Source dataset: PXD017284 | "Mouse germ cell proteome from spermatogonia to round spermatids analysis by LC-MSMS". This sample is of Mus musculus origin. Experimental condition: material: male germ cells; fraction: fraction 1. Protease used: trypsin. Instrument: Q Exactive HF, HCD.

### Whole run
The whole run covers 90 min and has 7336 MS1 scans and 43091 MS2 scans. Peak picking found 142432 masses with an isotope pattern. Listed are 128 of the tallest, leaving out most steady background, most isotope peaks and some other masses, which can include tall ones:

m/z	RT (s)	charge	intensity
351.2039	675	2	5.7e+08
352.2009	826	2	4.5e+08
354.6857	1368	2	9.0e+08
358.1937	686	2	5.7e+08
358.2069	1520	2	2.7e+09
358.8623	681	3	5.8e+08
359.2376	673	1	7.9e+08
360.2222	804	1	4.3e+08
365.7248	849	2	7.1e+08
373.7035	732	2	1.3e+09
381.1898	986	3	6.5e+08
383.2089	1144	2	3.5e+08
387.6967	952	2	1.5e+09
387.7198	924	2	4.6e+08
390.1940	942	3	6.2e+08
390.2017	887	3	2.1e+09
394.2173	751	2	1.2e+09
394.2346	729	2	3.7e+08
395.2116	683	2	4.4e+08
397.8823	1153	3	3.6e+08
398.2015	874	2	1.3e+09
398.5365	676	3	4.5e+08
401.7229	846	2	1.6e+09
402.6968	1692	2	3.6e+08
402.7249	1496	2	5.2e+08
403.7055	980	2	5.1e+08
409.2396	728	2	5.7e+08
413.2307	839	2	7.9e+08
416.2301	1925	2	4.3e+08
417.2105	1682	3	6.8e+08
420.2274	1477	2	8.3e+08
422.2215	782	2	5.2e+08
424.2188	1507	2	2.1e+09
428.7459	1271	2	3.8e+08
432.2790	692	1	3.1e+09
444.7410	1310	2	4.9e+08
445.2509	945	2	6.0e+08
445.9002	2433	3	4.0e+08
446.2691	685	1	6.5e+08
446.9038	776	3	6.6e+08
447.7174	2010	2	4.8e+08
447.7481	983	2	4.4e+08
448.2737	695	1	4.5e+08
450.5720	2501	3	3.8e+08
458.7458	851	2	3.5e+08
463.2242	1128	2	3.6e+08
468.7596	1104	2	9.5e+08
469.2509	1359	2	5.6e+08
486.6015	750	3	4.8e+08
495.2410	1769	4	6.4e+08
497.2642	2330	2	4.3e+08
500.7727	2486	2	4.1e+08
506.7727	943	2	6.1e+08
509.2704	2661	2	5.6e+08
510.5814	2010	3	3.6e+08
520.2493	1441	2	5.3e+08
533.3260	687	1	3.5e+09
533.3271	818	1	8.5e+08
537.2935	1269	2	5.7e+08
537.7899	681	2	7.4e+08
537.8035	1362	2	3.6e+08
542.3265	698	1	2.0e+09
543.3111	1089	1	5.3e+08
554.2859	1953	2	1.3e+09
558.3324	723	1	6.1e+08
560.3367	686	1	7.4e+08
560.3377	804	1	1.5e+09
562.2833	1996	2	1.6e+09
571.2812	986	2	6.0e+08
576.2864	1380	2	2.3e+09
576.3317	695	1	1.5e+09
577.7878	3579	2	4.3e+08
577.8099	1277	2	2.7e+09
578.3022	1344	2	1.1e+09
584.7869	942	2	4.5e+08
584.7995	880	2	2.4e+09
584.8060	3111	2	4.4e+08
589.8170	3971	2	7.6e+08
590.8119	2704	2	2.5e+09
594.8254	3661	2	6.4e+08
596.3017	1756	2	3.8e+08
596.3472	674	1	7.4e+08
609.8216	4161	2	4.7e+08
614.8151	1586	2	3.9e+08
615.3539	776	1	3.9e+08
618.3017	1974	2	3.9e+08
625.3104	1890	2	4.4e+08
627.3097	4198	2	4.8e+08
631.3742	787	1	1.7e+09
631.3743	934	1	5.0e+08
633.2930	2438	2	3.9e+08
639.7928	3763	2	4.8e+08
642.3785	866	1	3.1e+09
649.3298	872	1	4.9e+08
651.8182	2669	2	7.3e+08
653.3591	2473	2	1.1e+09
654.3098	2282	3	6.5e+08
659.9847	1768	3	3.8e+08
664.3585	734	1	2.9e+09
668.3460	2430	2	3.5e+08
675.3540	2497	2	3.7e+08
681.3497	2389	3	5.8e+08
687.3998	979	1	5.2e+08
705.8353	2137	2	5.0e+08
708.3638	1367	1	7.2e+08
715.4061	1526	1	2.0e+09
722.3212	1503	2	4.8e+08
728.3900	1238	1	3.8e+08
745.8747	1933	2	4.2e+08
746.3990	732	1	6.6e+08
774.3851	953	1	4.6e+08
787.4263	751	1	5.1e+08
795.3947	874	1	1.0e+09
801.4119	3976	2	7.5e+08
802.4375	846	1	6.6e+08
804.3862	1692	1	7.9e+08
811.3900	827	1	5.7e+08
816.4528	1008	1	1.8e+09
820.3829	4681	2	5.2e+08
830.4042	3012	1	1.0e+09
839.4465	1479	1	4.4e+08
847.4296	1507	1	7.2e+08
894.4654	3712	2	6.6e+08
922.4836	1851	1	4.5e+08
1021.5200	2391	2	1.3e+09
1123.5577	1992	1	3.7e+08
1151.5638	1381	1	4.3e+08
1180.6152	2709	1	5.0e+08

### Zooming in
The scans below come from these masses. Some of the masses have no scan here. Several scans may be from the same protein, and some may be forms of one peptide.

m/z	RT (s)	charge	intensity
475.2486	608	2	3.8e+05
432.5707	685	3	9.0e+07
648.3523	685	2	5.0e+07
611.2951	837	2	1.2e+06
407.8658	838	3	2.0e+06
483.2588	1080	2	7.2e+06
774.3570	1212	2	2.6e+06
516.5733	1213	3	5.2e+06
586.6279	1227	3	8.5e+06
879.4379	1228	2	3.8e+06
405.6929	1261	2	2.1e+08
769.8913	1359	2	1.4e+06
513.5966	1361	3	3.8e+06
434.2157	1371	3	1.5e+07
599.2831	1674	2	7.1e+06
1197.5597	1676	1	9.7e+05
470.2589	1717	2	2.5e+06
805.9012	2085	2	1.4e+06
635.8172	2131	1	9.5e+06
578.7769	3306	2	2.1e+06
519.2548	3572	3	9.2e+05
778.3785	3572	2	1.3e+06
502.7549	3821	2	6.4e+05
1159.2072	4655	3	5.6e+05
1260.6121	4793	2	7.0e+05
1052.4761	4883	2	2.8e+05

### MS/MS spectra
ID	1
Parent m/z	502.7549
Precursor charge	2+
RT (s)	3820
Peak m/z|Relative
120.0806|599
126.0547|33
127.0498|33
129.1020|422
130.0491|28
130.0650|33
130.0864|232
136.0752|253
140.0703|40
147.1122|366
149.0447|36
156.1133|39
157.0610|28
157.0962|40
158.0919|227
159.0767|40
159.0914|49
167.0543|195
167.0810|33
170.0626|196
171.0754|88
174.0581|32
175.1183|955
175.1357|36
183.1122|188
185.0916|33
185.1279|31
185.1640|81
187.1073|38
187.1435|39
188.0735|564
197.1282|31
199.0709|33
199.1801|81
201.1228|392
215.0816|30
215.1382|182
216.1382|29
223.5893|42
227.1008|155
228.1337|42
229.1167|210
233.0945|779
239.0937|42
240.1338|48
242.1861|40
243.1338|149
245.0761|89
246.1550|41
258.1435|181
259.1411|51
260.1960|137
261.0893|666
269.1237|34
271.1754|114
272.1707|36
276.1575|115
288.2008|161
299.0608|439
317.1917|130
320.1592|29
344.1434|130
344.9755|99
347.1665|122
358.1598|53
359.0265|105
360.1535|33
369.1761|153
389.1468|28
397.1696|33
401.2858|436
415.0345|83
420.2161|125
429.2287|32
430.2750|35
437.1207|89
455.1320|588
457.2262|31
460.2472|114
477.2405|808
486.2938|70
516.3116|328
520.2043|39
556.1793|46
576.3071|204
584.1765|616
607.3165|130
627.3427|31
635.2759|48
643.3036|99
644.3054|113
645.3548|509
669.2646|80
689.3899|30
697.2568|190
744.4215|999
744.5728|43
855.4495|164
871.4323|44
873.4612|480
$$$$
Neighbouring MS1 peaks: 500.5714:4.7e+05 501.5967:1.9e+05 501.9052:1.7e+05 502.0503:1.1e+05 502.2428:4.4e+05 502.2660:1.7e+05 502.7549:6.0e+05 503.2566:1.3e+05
Suggested sequence: MEVEDLLR [firm]
Peak annotations:
m/z 175.1183: y1
m/z 288.2008: y2
m/z 401.2858: y3
m/z 516.3116: y4
m/z 645.3548: y5
m/z 744.4215: y6
m/z 873.4612: y7
m/z 261.0893: b2
m/z 360.1535: b3
m/z 158.0919: y1-17
m/z 271.1754: y2-17
m/z 627.3427: y5-18
m/z 855.4495: y7-18
m/z 233.0945: a2
m/z 344.1434: VED internal
m/z 358.1598: EVE internal
m/z 457.2262: VEDL internal

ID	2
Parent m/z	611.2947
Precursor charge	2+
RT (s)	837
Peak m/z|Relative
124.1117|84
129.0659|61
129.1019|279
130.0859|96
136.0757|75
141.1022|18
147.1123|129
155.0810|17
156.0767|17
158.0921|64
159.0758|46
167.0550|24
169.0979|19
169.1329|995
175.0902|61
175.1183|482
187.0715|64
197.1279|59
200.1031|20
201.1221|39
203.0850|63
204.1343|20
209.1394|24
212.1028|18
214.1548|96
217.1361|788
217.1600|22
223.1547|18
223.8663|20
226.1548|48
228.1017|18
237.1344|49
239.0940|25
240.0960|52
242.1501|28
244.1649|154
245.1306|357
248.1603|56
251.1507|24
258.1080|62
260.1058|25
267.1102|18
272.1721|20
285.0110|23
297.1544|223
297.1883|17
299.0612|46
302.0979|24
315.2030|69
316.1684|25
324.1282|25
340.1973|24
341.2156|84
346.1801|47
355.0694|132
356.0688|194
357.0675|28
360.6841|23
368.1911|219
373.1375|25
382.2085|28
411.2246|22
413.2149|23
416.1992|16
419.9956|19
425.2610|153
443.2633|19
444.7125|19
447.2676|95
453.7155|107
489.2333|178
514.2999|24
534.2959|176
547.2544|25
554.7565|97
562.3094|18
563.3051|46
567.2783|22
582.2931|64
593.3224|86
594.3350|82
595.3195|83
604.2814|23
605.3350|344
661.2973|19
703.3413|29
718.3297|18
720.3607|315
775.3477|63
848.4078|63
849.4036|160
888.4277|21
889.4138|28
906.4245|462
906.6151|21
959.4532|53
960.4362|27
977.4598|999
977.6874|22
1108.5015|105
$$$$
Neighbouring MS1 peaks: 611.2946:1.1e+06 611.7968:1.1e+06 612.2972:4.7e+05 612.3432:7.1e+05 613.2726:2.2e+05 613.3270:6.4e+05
Suggested sequence: LMAGEDASGSKR [firm]
Peak annotations:
m/z 175.1183: y1
m/z 447.2676: y4
m/z 534.2959: y5
m/z 605.3350: y6
m/z 720.3607: y7
m/z 360.6841: y7^2+
m/z 849.4036: y8
m/z 906.4245: y9
m/z 453.7155: y9^2+
m/z 977.4598: y10
m/z 489.2333: y10^2+
m/z 1108.5015: y11
m/z 554.7565: y11^2+
m/z 245.1306: b2
m/z 316.1684: b3
m/z 158.0921: y1-17
m/z 703.3413: y7-17
m/z 416.1992: y8-18^2+
m/z 444.7125: y9-18^2+
m/z 959.4532: y10-18
m/z 960.4362: y10-17
m/z 217.1361: a2
m/z 129.0659: AG internal
m/z 159.0758: AS internal
m/z 175.0902: MA-28 internal
m/z 187.0715: GE internal
m/z 203.0850: MA internal
m/z 240.0960: AGE-18 internal
m/z 258.1080: AGE internal
m/z 260.1058: MAG internal
m/z 302.0979: GED internal

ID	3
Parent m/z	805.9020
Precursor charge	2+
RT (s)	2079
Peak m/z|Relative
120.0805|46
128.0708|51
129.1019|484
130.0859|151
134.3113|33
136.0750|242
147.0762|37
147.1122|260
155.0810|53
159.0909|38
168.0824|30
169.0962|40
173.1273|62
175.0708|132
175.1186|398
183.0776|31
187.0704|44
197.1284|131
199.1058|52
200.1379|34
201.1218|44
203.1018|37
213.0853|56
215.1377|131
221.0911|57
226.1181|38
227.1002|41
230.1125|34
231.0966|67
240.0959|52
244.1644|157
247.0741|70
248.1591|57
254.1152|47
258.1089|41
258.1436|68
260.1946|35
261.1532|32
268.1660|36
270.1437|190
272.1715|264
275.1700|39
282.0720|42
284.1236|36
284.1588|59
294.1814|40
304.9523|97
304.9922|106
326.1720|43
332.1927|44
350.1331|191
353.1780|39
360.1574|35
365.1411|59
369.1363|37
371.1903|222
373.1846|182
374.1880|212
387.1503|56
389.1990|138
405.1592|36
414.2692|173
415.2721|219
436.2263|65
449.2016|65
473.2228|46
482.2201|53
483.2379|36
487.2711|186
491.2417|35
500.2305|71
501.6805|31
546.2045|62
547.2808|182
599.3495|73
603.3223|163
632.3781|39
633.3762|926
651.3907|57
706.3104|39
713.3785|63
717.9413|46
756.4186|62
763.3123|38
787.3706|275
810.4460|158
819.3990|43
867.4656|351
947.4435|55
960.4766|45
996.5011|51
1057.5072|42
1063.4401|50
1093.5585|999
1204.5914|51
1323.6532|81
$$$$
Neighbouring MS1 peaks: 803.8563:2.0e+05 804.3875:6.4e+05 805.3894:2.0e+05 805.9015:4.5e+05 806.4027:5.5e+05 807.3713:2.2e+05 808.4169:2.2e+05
Suggested sequence: SSITEPEGPGGPNIQK [firm]
Peak annotations:
m/z 147.1122: y1
m/z 275.1700: y2
m/z 599.3495: y5
m/z 810.4460: y8
m/z 867.4656: y9
m/z 996.5011: y10
m/z 1093.5585: y11
m/z 547.2808: y11^2+
m/z 1323.6532: y13
m/z 175.0708: b2
m/z 389.1990: b4
m/z 129.1019: y1-18
m/z 130.0859: y1-17
m/z 258.1436: y2-17
m/z 1204.5914: y12-18
m/z 270.1437: b3-18
m/z 371.1903: b4-18
m/z 500.2305: b5-18
m/z 147.0762: a2
m/z 284.1236: PEG internal

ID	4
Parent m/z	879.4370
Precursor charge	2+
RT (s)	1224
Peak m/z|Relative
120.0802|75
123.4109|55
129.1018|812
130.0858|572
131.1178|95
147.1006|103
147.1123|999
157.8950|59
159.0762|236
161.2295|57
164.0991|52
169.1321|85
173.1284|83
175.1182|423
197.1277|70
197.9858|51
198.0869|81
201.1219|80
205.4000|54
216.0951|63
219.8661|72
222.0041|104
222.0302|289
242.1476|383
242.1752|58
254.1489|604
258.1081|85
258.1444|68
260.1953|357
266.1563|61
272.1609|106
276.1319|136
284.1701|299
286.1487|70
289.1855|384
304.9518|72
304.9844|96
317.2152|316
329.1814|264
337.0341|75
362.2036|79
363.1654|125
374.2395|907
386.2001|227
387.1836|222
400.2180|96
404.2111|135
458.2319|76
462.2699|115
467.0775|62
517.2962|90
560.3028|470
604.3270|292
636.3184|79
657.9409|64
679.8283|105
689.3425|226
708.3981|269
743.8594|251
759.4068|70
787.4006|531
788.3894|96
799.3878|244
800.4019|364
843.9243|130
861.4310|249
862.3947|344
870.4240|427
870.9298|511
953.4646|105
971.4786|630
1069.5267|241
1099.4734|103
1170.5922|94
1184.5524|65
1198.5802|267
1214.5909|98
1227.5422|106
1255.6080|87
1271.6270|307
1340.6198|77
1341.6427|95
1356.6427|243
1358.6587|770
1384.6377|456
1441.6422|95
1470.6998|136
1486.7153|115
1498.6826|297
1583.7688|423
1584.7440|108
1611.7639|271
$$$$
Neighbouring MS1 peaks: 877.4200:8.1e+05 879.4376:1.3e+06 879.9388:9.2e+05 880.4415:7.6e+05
Suggested sequence: ASLQSGSRPGQEGEGGLK [firm]
Peak annotations:
m/z 147.1123: y1
m/z 260.1953: y2
m/z 317.2152: y3
m/z 374.2395: y4
m/z 560.3028: y6
m/z 689.3425: y7
m/z 971.4786: y10
m/z 1214.5909: y12
m/z 1271.6270: y13
m/z 636.3184: y13^2+
m/z 1358.6587: y14
m/z 679.8283: y14^2+
m/z 1486.7153: y15
m/z 743.8594: y15^2+
m/z 800.4019: y16^2+
m/z 843.9243: y17^2+
m/z 159.0762: b2
m/z 272.1609: b3
m/z 400.2180: b4
m/z 787.4006: b8
m/z 1069.5267: b11
m/z 1198.5802: b12
m/z 1255.6080: b13
m/z 1384.6377: b14
m/z 1441.6422: b15
m/z 1498.6826: b16
m/z 1611.7639: b17
m/z 129.1018: y1-18
m/z 130.0858: y1-17
m/z 799.3878: y8-18
m/z 953.4646: y10-18
m/z 1341.6427: y14-17
m/z 254.1489: b3-18
m/z 759.4068: a8
m/z 1356.6427: a14
m/z 1583.7688: a17
m/z 870.4240: precursor-18^2+
m/z 870.9298: precursor-17^2+
m/z 173.1284: SL-28 internal
m/z 198.0869: QS-18 internal
m/z 201.1219: SL internal
m/z 216.0951: QS internal
m/z 242.1476: LQ internal
m/z 258.1081: QE internal
m/z 329.1814: SLQ internal
m/z 386.2001: LQSG internal

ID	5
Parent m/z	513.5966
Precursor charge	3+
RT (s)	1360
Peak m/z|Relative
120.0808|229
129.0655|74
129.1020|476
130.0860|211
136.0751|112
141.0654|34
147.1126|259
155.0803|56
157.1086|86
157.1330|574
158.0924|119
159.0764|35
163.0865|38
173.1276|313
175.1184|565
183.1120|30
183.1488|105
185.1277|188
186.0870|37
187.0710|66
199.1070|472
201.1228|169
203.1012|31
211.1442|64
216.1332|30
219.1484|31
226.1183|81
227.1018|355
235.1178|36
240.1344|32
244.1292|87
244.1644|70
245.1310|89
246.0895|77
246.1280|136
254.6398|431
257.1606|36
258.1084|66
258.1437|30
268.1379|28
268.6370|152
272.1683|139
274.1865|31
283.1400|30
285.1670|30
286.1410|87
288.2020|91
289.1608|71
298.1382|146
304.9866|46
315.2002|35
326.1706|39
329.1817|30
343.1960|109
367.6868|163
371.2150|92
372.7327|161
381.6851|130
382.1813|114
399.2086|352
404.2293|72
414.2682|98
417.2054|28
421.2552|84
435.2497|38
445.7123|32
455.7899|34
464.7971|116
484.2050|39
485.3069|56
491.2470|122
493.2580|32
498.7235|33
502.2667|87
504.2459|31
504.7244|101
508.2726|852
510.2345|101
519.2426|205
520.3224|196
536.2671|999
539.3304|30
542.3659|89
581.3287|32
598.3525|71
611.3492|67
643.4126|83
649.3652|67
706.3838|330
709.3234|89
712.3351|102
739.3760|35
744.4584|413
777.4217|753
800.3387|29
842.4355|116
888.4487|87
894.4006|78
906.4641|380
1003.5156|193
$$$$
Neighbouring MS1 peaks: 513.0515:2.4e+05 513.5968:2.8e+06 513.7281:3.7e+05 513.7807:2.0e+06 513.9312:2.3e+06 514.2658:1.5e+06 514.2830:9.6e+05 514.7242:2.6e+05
Suggested sequence: RQNHPEAGEVFVR [firm]
Peak annotations:
m/z 175.1184: y1
m/z 274.1865: y2
m/z 421.2552: y3
m/z 520.3224: y4
m/z 649.3652: y5
m/z 706.3838: y6
m/z 777.4217: y7
m/z 906.4641: y8
m/z 1003.5156: y9
m/z 502.2667: y9^2+
m/z 285.1670: b2
m/z 399.2086: b3
m/z 536.2671: b4
m/z 268.6370: b4^2+
m/z 381.6851: b6^2+
m/z 417.2054: b7^2+
m/z 445.7123: b8^2+
m/z 510.2345: b9^2+
m/z 157.1086: y1-18
m/z 158.0924: y1-17
m/z 257.1606: y2-17
m/z 404.2293: y3-17
m/z 888.4487: y8-18
m/z 493.2580: y9-18^2+
m/z 268.1379: b2-17
m/z 382.1813: b3-17
m/z 519.2426: b4-17
m/z 371.2150: a3
m/z 508.2726: a4
m/z 258.1084: EAG internal
m/z 286.1410: GEV internal
m/z 298.1382: PEA internal
m/z 484.2050: PEAGE internal
m/z 120.0808: F immonium

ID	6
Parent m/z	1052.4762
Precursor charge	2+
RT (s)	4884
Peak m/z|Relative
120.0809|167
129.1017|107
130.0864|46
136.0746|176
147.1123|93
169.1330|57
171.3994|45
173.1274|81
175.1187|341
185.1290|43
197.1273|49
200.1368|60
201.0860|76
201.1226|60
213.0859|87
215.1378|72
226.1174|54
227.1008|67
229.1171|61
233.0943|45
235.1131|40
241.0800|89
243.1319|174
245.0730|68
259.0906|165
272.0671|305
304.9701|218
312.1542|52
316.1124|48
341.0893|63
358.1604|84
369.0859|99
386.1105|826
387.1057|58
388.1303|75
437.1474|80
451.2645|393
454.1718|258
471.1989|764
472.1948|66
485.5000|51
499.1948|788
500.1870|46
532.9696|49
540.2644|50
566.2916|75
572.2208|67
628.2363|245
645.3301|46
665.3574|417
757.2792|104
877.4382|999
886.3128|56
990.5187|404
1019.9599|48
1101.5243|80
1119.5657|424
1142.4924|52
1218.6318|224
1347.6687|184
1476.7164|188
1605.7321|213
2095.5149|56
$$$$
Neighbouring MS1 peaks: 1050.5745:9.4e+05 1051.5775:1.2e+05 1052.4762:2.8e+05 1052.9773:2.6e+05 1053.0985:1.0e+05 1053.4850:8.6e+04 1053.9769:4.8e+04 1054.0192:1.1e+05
Suggested sequence: C[Carbamidomethyl]Q[Ammonia-loss]NIEEEVELPDVDYLR [tentative] or C[Carbamidomethyl]QN[Ammonia-loss]IEEEVELPDVDYLR [speculative]
Peak annotations (best match):
m/z 175.1187: y1
m/z 451.2645: y3
m/z 566.2916: y4
m/z 665.3574: y5
m/z 877.4382: y7
m/z 990.5187: y8
m/z 1119.5657: y9
m/z 1218.6318: y10
m/z 1347.6687: y11
m/z 1476.7164: y12
m/z 272.0671: b2
m/z 386.1105: b3
m/z 499.1948: b4
m/z 628.2363: b5
m/z 757.2792: b6
m/z 886.3128: b7
m/z 369.0859: b3-17
m/z 471.1989: a4
m/z 201.1226: EV-28 internal
m/z 213.0859: PD internal
m/z 215.1378: IE-28 internal
m/z 229.1171: EV internal
m/z 241.0800: EE-18 internal
m/z 243.1319: IE internal
m/z 259.0906: EE internal
m/z 312.1542: PDV internal
m/z 358.1604: EEV internal
m/z 388.1303: EEE internal
m/z 136.0746: Y immonium

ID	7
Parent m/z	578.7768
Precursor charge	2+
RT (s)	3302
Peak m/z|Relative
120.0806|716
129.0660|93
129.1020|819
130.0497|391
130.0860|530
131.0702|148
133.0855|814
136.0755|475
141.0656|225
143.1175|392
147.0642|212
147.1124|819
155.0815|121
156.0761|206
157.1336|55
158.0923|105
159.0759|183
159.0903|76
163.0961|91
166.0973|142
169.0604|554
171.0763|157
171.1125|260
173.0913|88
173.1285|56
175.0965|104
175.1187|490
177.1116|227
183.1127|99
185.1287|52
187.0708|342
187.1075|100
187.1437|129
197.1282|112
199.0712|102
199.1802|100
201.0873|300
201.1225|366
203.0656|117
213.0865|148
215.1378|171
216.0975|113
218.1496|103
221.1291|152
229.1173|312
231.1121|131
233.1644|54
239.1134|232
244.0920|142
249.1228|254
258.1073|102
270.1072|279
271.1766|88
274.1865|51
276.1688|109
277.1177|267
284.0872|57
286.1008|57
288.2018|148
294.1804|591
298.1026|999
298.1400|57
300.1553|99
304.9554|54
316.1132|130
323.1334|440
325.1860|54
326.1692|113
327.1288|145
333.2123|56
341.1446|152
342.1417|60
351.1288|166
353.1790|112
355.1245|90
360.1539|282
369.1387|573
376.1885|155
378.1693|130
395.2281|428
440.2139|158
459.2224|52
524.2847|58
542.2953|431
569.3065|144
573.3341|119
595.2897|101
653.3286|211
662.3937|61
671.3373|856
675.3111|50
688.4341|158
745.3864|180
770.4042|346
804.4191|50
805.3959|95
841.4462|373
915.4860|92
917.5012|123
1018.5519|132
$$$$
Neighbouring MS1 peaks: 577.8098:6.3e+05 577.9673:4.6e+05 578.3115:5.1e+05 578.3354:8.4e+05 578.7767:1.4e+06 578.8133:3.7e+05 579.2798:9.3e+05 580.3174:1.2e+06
Suggested sequence: EGEAVEFTFK [firm]
Peak annotations:
m/z 147.1124: y1
m/z 294.1804: y2
m/z 395.2281: y3
m/z 542.2953: y4
m/z 671.3373: y5
m/z 770.4042: y6
m/z 841.4462: y7
m/z 187.0708: b2
m/z 316.1132: b3
m/z 129.1020: y1-18
m/z 130.0860: y1-17
m/z 276.1688: y2-18
m/z 524.2847: y4-18
m/z 653.3286: y5-18
m/z 169.0604: b2-18
m/z 298.1026: b3-18
m/z 369.1387: b4-18
m/z 159.0759: a2
m/z 258.1073: GEA internal
m/z 300.1553: EAV internal
m/z 376.1885: VEF internal
m/z 120.0806: F immonium

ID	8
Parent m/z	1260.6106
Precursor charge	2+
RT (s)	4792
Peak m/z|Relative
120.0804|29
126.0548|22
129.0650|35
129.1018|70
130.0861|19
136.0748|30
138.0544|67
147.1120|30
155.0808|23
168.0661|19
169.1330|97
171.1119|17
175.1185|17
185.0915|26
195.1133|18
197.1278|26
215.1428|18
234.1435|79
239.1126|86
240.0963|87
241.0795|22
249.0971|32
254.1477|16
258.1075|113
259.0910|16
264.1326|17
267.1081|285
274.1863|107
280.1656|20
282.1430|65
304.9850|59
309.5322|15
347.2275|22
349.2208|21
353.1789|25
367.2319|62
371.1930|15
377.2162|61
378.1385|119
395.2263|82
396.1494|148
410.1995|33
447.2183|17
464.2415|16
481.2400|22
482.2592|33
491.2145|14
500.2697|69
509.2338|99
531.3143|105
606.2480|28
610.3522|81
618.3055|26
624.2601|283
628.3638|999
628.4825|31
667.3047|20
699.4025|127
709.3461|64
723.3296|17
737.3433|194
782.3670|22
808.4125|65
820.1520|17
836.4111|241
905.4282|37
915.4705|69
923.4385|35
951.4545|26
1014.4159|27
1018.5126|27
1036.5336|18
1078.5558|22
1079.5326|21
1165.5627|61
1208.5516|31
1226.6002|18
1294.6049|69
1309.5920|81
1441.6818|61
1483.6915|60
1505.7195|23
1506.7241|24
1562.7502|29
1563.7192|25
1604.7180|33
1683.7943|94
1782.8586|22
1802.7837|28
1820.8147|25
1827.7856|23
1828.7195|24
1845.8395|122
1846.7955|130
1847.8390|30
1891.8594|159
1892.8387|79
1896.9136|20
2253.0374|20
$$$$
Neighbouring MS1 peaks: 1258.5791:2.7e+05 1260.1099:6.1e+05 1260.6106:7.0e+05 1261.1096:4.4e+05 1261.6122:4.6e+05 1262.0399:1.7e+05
Suggested sequence: HEEIDLVSLEEFYSEAPPSISK picked at isotope +1 [firm]
Peak annotations:
m/z 147.1120: y1
m/z 234.1435: y2
m/z 347.2275: y3
m/z 531.3143: y5
m/z 628.3638: y6
m/z 699.4025: y7
m/z 915.4705: y9
m/z 1483.6915: y13
m/z 1683.7943: y15
m/z 1782.8586: y16
m/z 267.1081: b2
m/z 396.1494: b3
m/z 509.2338: b4
m/z 624.2601: b5
m/z 737.3433: b6
m/z 836.4111: b7
m/z 923.4385: b8
m/z 1036.5336: b9
m/z 1165.5627: b10
m/z 1294.6049: b11
m/z 1441.6818: b12
m/z 1604.7180: b13
m/z 1820.8147: b15
m/z 1891.8594: b16
m/z 129.1018: y1-18
m/z 130.0861: y1-17
m/z 610.3522: y6-18
m/z 249.0971: b2-18
m/z 378.1385: b3-18
m/z 606.2480: b5-18
m/z 905.4282: b8-18
m/z 1018.5126: b9-18
m/z 1802.7837: b15-18
m/z 239.1126: a2
m/z 481.2400: a4
m/z 709.3461: a6
m/z 808.4125: a7
m/z 185.0915: PS internal
m/z 195.1133: PP internal
m/z 241.0795: EE-18 internal
m/z 259.0910: EE internal
m/z 264.1326: PPS-18 internal
m/z 282.1430: PPS internal
m/z 353.1789: APPS internal
m/z 395.2263: PPSI internal
m/z 482.2592: PPSIS internal
m/z 120.0804: F immonium
m/z 136.0748: Y immonium

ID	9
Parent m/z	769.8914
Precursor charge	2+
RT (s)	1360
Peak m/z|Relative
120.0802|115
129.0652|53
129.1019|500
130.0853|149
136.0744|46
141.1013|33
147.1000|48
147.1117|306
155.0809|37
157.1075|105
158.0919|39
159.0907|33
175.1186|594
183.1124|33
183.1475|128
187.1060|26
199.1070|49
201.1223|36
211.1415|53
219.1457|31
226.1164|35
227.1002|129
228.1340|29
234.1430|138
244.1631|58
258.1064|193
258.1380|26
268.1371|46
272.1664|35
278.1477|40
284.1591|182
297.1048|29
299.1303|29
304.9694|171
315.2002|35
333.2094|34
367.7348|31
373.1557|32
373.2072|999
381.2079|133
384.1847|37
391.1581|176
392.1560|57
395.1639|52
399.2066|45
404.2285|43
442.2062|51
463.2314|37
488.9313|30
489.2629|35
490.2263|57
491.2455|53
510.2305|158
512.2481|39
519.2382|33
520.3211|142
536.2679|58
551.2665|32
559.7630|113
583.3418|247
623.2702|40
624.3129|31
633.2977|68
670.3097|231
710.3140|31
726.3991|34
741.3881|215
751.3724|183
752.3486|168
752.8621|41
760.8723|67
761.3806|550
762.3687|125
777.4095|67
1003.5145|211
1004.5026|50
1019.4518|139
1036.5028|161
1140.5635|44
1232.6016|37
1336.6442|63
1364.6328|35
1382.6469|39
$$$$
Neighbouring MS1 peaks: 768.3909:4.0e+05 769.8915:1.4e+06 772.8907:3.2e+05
The same neutral mass as scan 5, at another charge and at about the same time. The peaks in common include that scan's b3, b4, b9^2+, y1, y4, y7 and y9.
Suggested sequence: RQNHPEAGEVFVR [firm]
Peak annotations:
m/z 175.1186: y1
m/z 520.3211: y4
m/z 777.4095: y7
m/z 1003.5145: y9
m/z 1140.5635: y10
m/z 1382.6469: y12
m/z 399.2066: b3
m/z 536.2679: b4
m/z 762.3687: b6
m/z 1019.4518: b9
m/z 510.2305: b9^2+
m/z 559.7630: b10^2+
m/z 633.2977: b11^2+
m/z 1364.6328: b12
m/z 157.1075: y1-18
m/z 158.0919: y1-17
m/z 404.2285: y3-17
m/z 268.1371: b2-17
m/z 519.2382: b4-17
m/z 551.2665: b10-17^2+
m/z 760.8723: precursor-18^2+
m/z 761.3806: precursor-17^2+
m/z 258.1064: EAG internal
m/z 120.0802: F immonium

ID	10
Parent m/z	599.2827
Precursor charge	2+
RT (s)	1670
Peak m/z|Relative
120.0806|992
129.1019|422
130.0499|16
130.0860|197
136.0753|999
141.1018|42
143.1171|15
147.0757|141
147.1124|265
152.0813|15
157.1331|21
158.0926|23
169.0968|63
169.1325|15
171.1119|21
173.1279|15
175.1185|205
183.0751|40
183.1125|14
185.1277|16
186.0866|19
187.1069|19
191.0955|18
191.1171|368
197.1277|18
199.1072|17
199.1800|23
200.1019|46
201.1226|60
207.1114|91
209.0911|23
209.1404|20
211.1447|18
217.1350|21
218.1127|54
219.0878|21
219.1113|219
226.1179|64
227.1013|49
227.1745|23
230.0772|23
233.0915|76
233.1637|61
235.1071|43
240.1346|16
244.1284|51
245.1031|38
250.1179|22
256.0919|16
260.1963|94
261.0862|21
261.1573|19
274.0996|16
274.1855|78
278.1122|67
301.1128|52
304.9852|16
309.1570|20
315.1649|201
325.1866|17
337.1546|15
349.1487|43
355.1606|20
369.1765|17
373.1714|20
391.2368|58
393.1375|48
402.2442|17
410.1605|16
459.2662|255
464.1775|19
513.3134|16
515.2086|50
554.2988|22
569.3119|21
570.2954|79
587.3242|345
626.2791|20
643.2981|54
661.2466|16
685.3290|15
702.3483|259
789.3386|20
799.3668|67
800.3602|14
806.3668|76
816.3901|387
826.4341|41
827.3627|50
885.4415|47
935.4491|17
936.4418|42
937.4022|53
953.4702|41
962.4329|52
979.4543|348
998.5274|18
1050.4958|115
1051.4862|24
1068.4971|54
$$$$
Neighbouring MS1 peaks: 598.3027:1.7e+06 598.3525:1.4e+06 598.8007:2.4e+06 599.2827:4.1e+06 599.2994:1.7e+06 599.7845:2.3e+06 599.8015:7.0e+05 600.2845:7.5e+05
Suggested sequence: FAYNDQGQVR [firm]
Peak annotations:
m/z 175.1185: y1
m/z 274.1855: y2
m/z 402.2442: y3
m/z 459.2662: y4
m/z 587.3242: y5
m/z 702.3483: y6
m/z 816.3901: y7
m/z 979.4543: y8
m/z 1050.4958: y9
m/z 219.1113: b2
m/z 158.0926: y1-17
m/z 570.2954: y5-17
m/z 685.3290: y6-17
m/z 799.3668: y7-17
m/z 962.4329: y8-17
m/z 191.1171: a2
m/z 186.0866: QG internal
m/z 207.1114: AY-28 internal
m/z 230.0772: ND internal
m/z 235.1071: AY internal
m/z 250.1179: YN-28 internal
m/z 278.1122: YN internal
m/z 301.1128: DQG internal
m/z 349.1487: AYN internal
m/z 393.1375: YND internal
m/z 464.1775: AYND internal
m/z 120.0806: F immonium
m/z 136.0753: Y immonium
Apparently also in the isolation window: KDVDNAYMIK [z=2] - y1 147.1124, b2 244.1284, y2 260.1963, y3 391.2368, y4 554.2988, b6 643.2981, b7 806.3668, b8 937.4022, y8 953.4702, y9 1068.4971

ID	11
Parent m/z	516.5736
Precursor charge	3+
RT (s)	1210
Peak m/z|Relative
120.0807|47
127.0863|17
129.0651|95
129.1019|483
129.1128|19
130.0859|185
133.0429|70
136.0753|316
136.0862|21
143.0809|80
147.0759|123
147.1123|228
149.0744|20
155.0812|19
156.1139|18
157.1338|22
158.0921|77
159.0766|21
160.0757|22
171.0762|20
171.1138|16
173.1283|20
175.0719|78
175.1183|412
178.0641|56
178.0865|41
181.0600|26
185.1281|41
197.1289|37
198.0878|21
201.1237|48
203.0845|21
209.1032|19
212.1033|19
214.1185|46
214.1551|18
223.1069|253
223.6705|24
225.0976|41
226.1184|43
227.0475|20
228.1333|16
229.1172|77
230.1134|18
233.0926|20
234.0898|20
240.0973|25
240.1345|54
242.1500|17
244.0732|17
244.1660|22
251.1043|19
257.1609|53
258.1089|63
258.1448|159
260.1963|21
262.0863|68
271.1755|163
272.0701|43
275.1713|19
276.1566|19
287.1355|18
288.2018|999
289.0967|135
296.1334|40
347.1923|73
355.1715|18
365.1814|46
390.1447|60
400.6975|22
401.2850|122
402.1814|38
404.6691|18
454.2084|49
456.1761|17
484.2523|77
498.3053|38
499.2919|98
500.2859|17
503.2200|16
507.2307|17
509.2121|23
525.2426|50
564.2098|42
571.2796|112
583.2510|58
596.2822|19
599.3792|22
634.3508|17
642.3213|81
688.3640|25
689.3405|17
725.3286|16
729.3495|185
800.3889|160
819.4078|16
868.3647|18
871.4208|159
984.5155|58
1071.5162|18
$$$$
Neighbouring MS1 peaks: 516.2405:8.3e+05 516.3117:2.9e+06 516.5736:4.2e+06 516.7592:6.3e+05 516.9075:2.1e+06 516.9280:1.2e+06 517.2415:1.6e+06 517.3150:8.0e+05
Suggested sequence: SSTC[Carbamidomethyl]QLAASASHAEK [firm]
Peak annotations:
m/z 147.1123: y1
m/z 276.1566: y2
m/z 347.1923: y3
m/z 484.2523: y4
m/z 571.2796: y5
m/z 642.3213: y6
m/z 729.3495: y7
m/z 365.1814: y7^2+
m/z 800.3889: y8
m/z 400.6975: y8^2+
m/z 871.4208: y9
m/z 984.5155: y10
m/z 175.0719: b2
m/z 564.2098: b5
m/z 129.1019: y1-18
m/z 130.0859: y1-17
m/z 258.1448: y2-18
m/z 258.1089: b3-18
m/z 147.0759: a2
m/z 212.1033: AAS-18 internal
m/z 230.1134: AAS internal
m/z 296.1334: ASH internal
m/z 390.1447: TC[Carbamidomethyl]Q internal
m/z 402.1814: C[Carbamidomethyl]QL internal
m/z 133.0429: C(cam) immonium

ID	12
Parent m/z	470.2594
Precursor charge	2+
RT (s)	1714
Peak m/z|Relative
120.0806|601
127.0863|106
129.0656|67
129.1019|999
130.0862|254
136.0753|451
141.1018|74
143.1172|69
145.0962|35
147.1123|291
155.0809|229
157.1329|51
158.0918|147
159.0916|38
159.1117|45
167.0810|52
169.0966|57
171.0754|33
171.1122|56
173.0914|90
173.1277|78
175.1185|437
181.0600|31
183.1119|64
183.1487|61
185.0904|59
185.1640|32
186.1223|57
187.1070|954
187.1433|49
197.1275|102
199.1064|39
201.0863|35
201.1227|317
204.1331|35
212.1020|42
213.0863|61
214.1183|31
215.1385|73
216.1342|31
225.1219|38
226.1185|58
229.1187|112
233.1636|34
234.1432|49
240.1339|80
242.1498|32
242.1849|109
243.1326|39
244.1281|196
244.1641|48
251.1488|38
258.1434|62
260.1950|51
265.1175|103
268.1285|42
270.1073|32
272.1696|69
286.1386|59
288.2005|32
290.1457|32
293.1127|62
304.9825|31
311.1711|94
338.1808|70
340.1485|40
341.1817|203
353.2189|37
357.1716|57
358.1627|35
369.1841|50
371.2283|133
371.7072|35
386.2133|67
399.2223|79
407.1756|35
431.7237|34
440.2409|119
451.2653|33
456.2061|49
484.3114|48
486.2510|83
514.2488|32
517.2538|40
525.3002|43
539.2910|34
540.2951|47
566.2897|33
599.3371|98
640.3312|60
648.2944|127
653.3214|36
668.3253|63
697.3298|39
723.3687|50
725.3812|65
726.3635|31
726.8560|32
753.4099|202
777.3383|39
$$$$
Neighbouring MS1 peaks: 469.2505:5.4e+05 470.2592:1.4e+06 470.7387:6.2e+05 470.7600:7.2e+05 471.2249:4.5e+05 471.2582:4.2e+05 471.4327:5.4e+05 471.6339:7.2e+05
Suggested sequence: LKELDPGPA [firm]
Peak annotations:
m/z 187.1070: y2
m/z 244.1281: y3
m/z 341.1817: y4
m/z 456.2061: y5
m/z 242.1849: b2
m/z 371.2283: b3
m/z 484.3114: b4
m/z 599.3371: b5
m/z 753.4099: b7
m/z 169.0966: y2-18
m/z 226.1185: y3-18
m/z 353.2189: b3-18
m/z 234.1432: b4-17^2+
m/z 270.1073: DPG internal
m/z 486.2510: KELD internal
Apparently also in the isolation window: YEMMPNR [z=2] - y1 175.1185, b2 293.1127, y3 386.2133, y4 517.2538, y5 648.2944, y6 777.3383

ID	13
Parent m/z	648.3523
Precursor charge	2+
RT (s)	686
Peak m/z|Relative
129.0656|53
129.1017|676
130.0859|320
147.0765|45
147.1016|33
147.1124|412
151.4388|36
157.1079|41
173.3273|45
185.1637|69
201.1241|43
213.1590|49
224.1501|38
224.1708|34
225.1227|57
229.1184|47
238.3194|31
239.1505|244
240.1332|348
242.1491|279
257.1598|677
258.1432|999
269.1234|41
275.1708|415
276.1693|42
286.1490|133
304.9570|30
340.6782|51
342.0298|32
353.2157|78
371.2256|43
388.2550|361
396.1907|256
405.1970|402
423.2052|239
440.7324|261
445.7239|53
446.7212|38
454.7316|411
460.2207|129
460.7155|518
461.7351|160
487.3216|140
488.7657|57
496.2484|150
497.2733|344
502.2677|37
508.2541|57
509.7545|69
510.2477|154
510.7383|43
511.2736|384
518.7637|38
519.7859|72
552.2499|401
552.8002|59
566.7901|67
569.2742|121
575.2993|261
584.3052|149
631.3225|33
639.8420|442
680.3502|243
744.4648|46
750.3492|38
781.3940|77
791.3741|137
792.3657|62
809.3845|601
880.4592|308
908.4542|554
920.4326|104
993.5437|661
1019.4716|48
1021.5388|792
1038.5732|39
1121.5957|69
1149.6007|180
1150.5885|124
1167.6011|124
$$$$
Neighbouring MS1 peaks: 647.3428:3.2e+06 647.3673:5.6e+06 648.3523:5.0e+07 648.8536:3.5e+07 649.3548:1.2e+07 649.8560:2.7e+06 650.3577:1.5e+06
Suggested sequence: REHEKEVLQK [firm]
Peak annotations:
m/z 147.1124: y1
m/z 275.1708: y2
m/z 388.2550: y3
m/z 487.3216: y4
m/z 744.4648: y6
m/z 286.1490: b2
m/z 423.2052: b3
m/z 552.2499: b4
m/z 680.3502: b5
m/z 340.6782: b5^2+
m/z 809.3845: b6
m/z 405.1970: b6^2+
m/z 908.4542: b7
m/z 454.7316: b7^2+
m/z 1021.5388: b8
m/z 511.2736: b8^2+
m/z 1149.6007: b9
m/z 575.2993: b9^2+
m/z 129.1017: y1-18
m/z 130.0859: y1-17
m/z 257.1598: y2-18
m/z 258.1432: y2-17
m/z 371.2256: y3-17
m/z 993.5437: y8-17
m/z 497.2733: y8-17^2+
m/z 1121.5957: y9-18
m/z 269.1234: b2-17
m/z 791.3741: b6-18
m/z 792.3657: b6-17
m/z 396.1907: b6-18^2+
m/z 445.7239: b7-18^2+
m/z 502.2677: b8-18^2+
m/z 566.7901: b9-17^2+
m/z 781.3940: a6
m/z 880.4592: a7
m/z 639.8420: precursor-17^2+
m/z 185.1637: VL-28 internal
m/z 201.1241: EV-28 internal
m/z 213.1590: VL internal
m/z 229.1184: EV internal
m/z 242.1491: LQ internal

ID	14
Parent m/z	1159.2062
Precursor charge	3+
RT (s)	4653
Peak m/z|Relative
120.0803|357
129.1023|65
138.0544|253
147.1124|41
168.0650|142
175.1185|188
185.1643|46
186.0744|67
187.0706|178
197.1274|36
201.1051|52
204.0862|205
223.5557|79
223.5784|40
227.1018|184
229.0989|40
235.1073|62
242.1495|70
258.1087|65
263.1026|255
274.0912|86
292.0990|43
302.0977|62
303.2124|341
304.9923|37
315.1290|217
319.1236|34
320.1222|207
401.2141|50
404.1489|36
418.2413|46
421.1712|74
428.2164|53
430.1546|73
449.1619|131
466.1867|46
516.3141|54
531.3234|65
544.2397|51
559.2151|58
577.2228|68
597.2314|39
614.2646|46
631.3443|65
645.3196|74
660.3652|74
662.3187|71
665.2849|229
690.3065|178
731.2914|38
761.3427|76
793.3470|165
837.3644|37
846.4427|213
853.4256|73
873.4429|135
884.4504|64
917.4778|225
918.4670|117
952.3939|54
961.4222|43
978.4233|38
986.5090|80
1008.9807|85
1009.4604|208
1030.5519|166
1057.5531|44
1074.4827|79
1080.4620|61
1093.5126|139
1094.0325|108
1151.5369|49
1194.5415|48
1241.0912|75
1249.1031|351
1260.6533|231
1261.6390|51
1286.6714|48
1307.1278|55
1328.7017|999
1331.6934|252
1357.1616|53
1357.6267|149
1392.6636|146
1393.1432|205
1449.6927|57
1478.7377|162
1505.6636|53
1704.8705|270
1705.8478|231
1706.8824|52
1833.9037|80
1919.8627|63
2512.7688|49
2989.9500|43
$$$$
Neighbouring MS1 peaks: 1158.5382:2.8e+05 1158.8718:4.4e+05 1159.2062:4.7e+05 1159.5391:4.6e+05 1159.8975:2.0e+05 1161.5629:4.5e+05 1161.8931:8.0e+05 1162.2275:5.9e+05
Suggested sequence: FDGEQLATDPVDHTDQPEFATELAWEIDRK picked at isotope +2 [fair] or FDGEQLATDPVDHTDQ[Deamidated]PEFATELAWEIDRK picked at isotope +1 [speculative]
Peak annotations (best match):
m/z 147.1124: y1
m/z 303.2124: y2
m/z 418.2413: y3
m/z 531.3234: y4
m/z 660.3652: y5
m/z 846.4427: y6
m/z 917.4778: y7
m/z 1030.5519: y8
m/z 1260.6533: y10
m/z 1331.6934: y11
m/z 1478.7377: y12
m/z 1704.8705: y14
m/z 1093.5126: y18^2+
m/z 1249.1031: y21^2+
m/z 1392.6636: y24^2+
m/z 263.1026: b2
m/z 320.1222: b3
m/z 449.1619: b4
m/z 577.2228: b5
m/z 690.3065: b6
m/z 761.3427: b7
m/z 1074.4827: b10
m/z 129.1023: y1-18
m/z 401.2141: y3-17
m/z 559.2151: b5-18
m/z 235.1073: a2
m/z 421.1712: a4
m/z 302.0977: DGE internal
m/z 315.1290: GEQ internal
m/z 430.1546: DGEQ internal
m/z 544.2397: WEID internal
m/z 665.2849: PVDHTD internal
m/z 120.0803: F immonium

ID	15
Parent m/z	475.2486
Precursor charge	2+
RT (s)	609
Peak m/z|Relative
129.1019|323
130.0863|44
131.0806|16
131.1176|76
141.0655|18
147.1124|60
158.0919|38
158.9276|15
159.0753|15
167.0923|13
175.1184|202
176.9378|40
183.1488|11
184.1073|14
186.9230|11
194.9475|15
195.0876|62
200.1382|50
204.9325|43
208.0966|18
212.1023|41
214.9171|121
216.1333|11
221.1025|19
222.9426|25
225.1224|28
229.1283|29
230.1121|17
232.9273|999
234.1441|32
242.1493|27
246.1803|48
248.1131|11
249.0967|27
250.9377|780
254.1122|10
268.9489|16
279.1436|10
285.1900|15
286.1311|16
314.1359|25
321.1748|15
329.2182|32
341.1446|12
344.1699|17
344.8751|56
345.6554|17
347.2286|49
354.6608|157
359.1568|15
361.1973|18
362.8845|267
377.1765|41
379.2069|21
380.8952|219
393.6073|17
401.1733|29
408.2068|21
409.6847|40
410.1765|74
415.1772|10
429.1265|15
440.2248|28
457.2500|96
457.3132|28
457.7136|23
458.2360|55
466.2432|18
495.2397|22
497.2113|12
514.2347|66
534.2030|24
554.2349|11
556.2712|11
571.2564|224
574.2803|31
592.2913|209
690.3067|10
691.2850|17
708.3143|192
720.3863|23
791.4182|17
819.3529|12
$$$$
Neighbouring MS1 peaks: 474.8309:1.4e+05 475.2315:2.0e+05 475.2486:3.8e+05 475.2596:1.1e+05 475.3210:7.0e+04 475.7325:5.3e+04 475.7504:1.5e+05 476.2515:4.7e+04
Suggested sequence: GTAKPSSSSK [good]
Peak annotations:
m/z 147.1124: y1
m/z 234.1441: y2
m/z 321.1748: y3
m/z 408.2068: y4
m/z 495.2397: y5
m/z 592.2913: y6
m/z 720.3863: y7
m/z 791.4182: y8
m/z 159.0753: b2
m/z 230.1121: b3
m/z 129.1019: y1-18
m/z 130.0863: y1-17
m/z 216.1333: y2-18
m/z 574.2803: y6-18
m/z 141.0655: b2-18
m/z 212.1023: b3-18
m/z 131.0806: a2
m/z 466.2432: precursor-18^2+

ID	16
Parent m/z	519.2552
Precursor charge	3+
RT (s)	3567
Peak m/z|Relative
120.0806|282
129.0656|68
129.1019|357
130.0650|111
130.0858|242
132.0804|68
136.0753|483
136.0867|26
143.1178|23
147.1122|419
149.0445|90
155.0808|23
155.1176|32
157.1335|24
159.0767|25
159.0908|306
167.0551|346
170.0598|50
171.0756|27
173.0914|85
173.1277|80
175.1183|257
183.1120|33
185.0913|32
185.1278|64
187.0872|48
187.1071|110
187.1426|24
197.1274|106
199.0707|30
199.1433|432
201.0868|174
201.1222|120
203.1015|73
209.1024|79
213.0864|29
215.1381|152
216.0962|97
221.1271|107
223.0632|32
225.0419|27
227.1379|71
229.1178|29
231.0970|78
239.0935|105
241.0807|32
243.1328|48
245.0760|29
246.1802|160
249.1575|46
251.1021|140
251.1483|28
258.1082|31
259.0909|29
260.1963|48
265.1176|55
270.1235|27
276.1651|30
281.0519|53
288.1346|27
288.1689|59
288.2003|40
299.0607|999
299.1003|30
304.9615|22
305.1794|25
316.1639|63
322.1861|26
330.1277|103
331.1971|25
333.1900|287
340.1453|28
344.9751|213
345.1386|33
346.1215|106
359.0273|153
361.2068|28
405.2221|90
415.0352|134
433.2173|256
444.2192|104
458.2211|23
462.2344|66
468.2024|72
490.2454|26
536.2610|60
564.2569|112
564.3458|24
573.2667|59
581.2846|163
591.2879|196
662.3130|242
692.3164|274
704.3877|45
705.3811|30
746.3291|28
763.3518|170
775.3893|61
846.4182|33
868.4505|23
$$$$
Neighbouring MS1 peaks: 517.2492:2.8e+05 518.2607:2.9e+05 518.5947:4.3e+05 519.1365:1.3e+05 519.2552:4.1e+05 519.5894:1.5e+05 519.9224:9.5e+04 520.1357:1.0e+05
Suggested sequence: ELAHMQALAEEWK [firm]
Peak annotations:
m/z 147.1122: y1
m/z 333.1900: y2
m/z 462.2344: y3
m/z 662.3130: y5
m/z 775.3893: y6
m/z 243.1328: b2
m/z 129.1019: y1-18
m/z 130.0858: y1-17
m/z 316.1639: y2-17
m/z 444.2192: y3-18
m/z 573.2667: y4-18
m/z 433.2173: b4-18
m/z 564.2569: b5-18
m/z 692.3164: b6-18
m/z 763.3518: b7-18
m/z 215.1381: a2
m/z 322.1861: LAH internal
m/z 330.1277: AEE internal
m/z 340.1453: AHM internal
m/z 468.2024: AHMQ internal
m/z 159.0908: W immonium

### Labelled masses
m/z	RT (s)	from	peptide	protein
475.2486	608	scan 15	GTAKPSSSSK	Ppp2r5d
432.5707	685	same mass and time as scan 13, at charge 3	REHEKEVLQK	Stmn1
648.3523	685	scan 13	REHEKEVLQK	Stmn1
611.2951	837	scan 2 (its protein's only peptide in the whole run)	LMAGEDASGSKR	Zfyve21 (rests on one peptide)
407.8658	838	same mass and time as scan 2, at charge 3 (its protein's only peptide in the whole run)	LMAGEDASGSKR	Zfyve21 (rests on one peptide)
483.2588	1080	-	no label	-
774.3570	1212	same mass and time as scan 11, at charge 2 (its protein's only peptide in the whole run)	SSTC[Carbamidomethyl]QLAASASHAEK	Znf451 (rests on one peptide)
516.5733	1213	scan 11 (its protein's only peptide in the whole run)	SSTC[Carbamidomethyl]QLAASASHAEK	Znf451 (rests on one peptide)
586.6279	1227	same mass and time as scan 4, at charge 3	ASLQSGSRPGQEGEGGLK	Hexim1
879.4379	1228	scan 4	ASLQSGSRPGQEGEGGLK	Hexim1
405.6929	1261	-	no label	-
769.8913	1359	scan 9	RQNHPEAGEVFVR	Crebbp
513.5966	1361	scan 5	RQNHPEAGEVFVR	Crebbp
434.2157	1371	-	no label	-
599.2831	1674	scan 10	FAYNDQGQVR	Suv39h1
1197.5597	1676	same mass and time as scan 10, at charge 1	FAYNDQGQVR	Suv39h1
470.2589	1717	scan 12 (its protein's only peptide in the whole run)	LKELDPGPA	Vma22 (rests on one peptide)
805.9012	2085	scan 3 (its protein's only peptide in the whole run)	SSITEPEGPGGPNIQK	Ppp1r13b (rests on one peptide)
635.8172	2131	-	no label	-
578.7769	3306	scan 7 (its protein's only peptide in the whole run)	EGEAVEFTFK	Lin28a (rests on one peptide)
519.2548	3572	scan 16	ELAHMQALAEEWK	Cep120
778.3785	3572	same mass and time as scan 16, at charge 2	ELAHMQALAEEWK	Cep120
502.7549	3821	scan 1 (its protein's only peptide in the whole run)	MEVEDLLR	Chd6 (rests on one peptide)
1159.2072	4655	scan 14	FDGEQLATDPVDHTDQPEFATELAWEIDRK picked at isotope +2 (uncertain)	Cep120
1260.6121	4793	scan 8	HEEIDLVSLEEFYSEAPPSISK picked at isotope +1	Thoc5
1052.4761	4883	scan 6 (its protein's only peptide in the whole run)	C[Carbamidomethyl]Q[Ammonia-loss]NIEEEVELPDVDYLR (uncertain)	Znf451, if the peptide is right (rests on one peptide)

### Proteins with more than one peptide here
- Scans 14 and 16: 2 peptides of Centrosomal protein of 120 kDa (Cep120, Q7TSG1). These scans cover residues 34-63 and 679-691 of its 988 residues.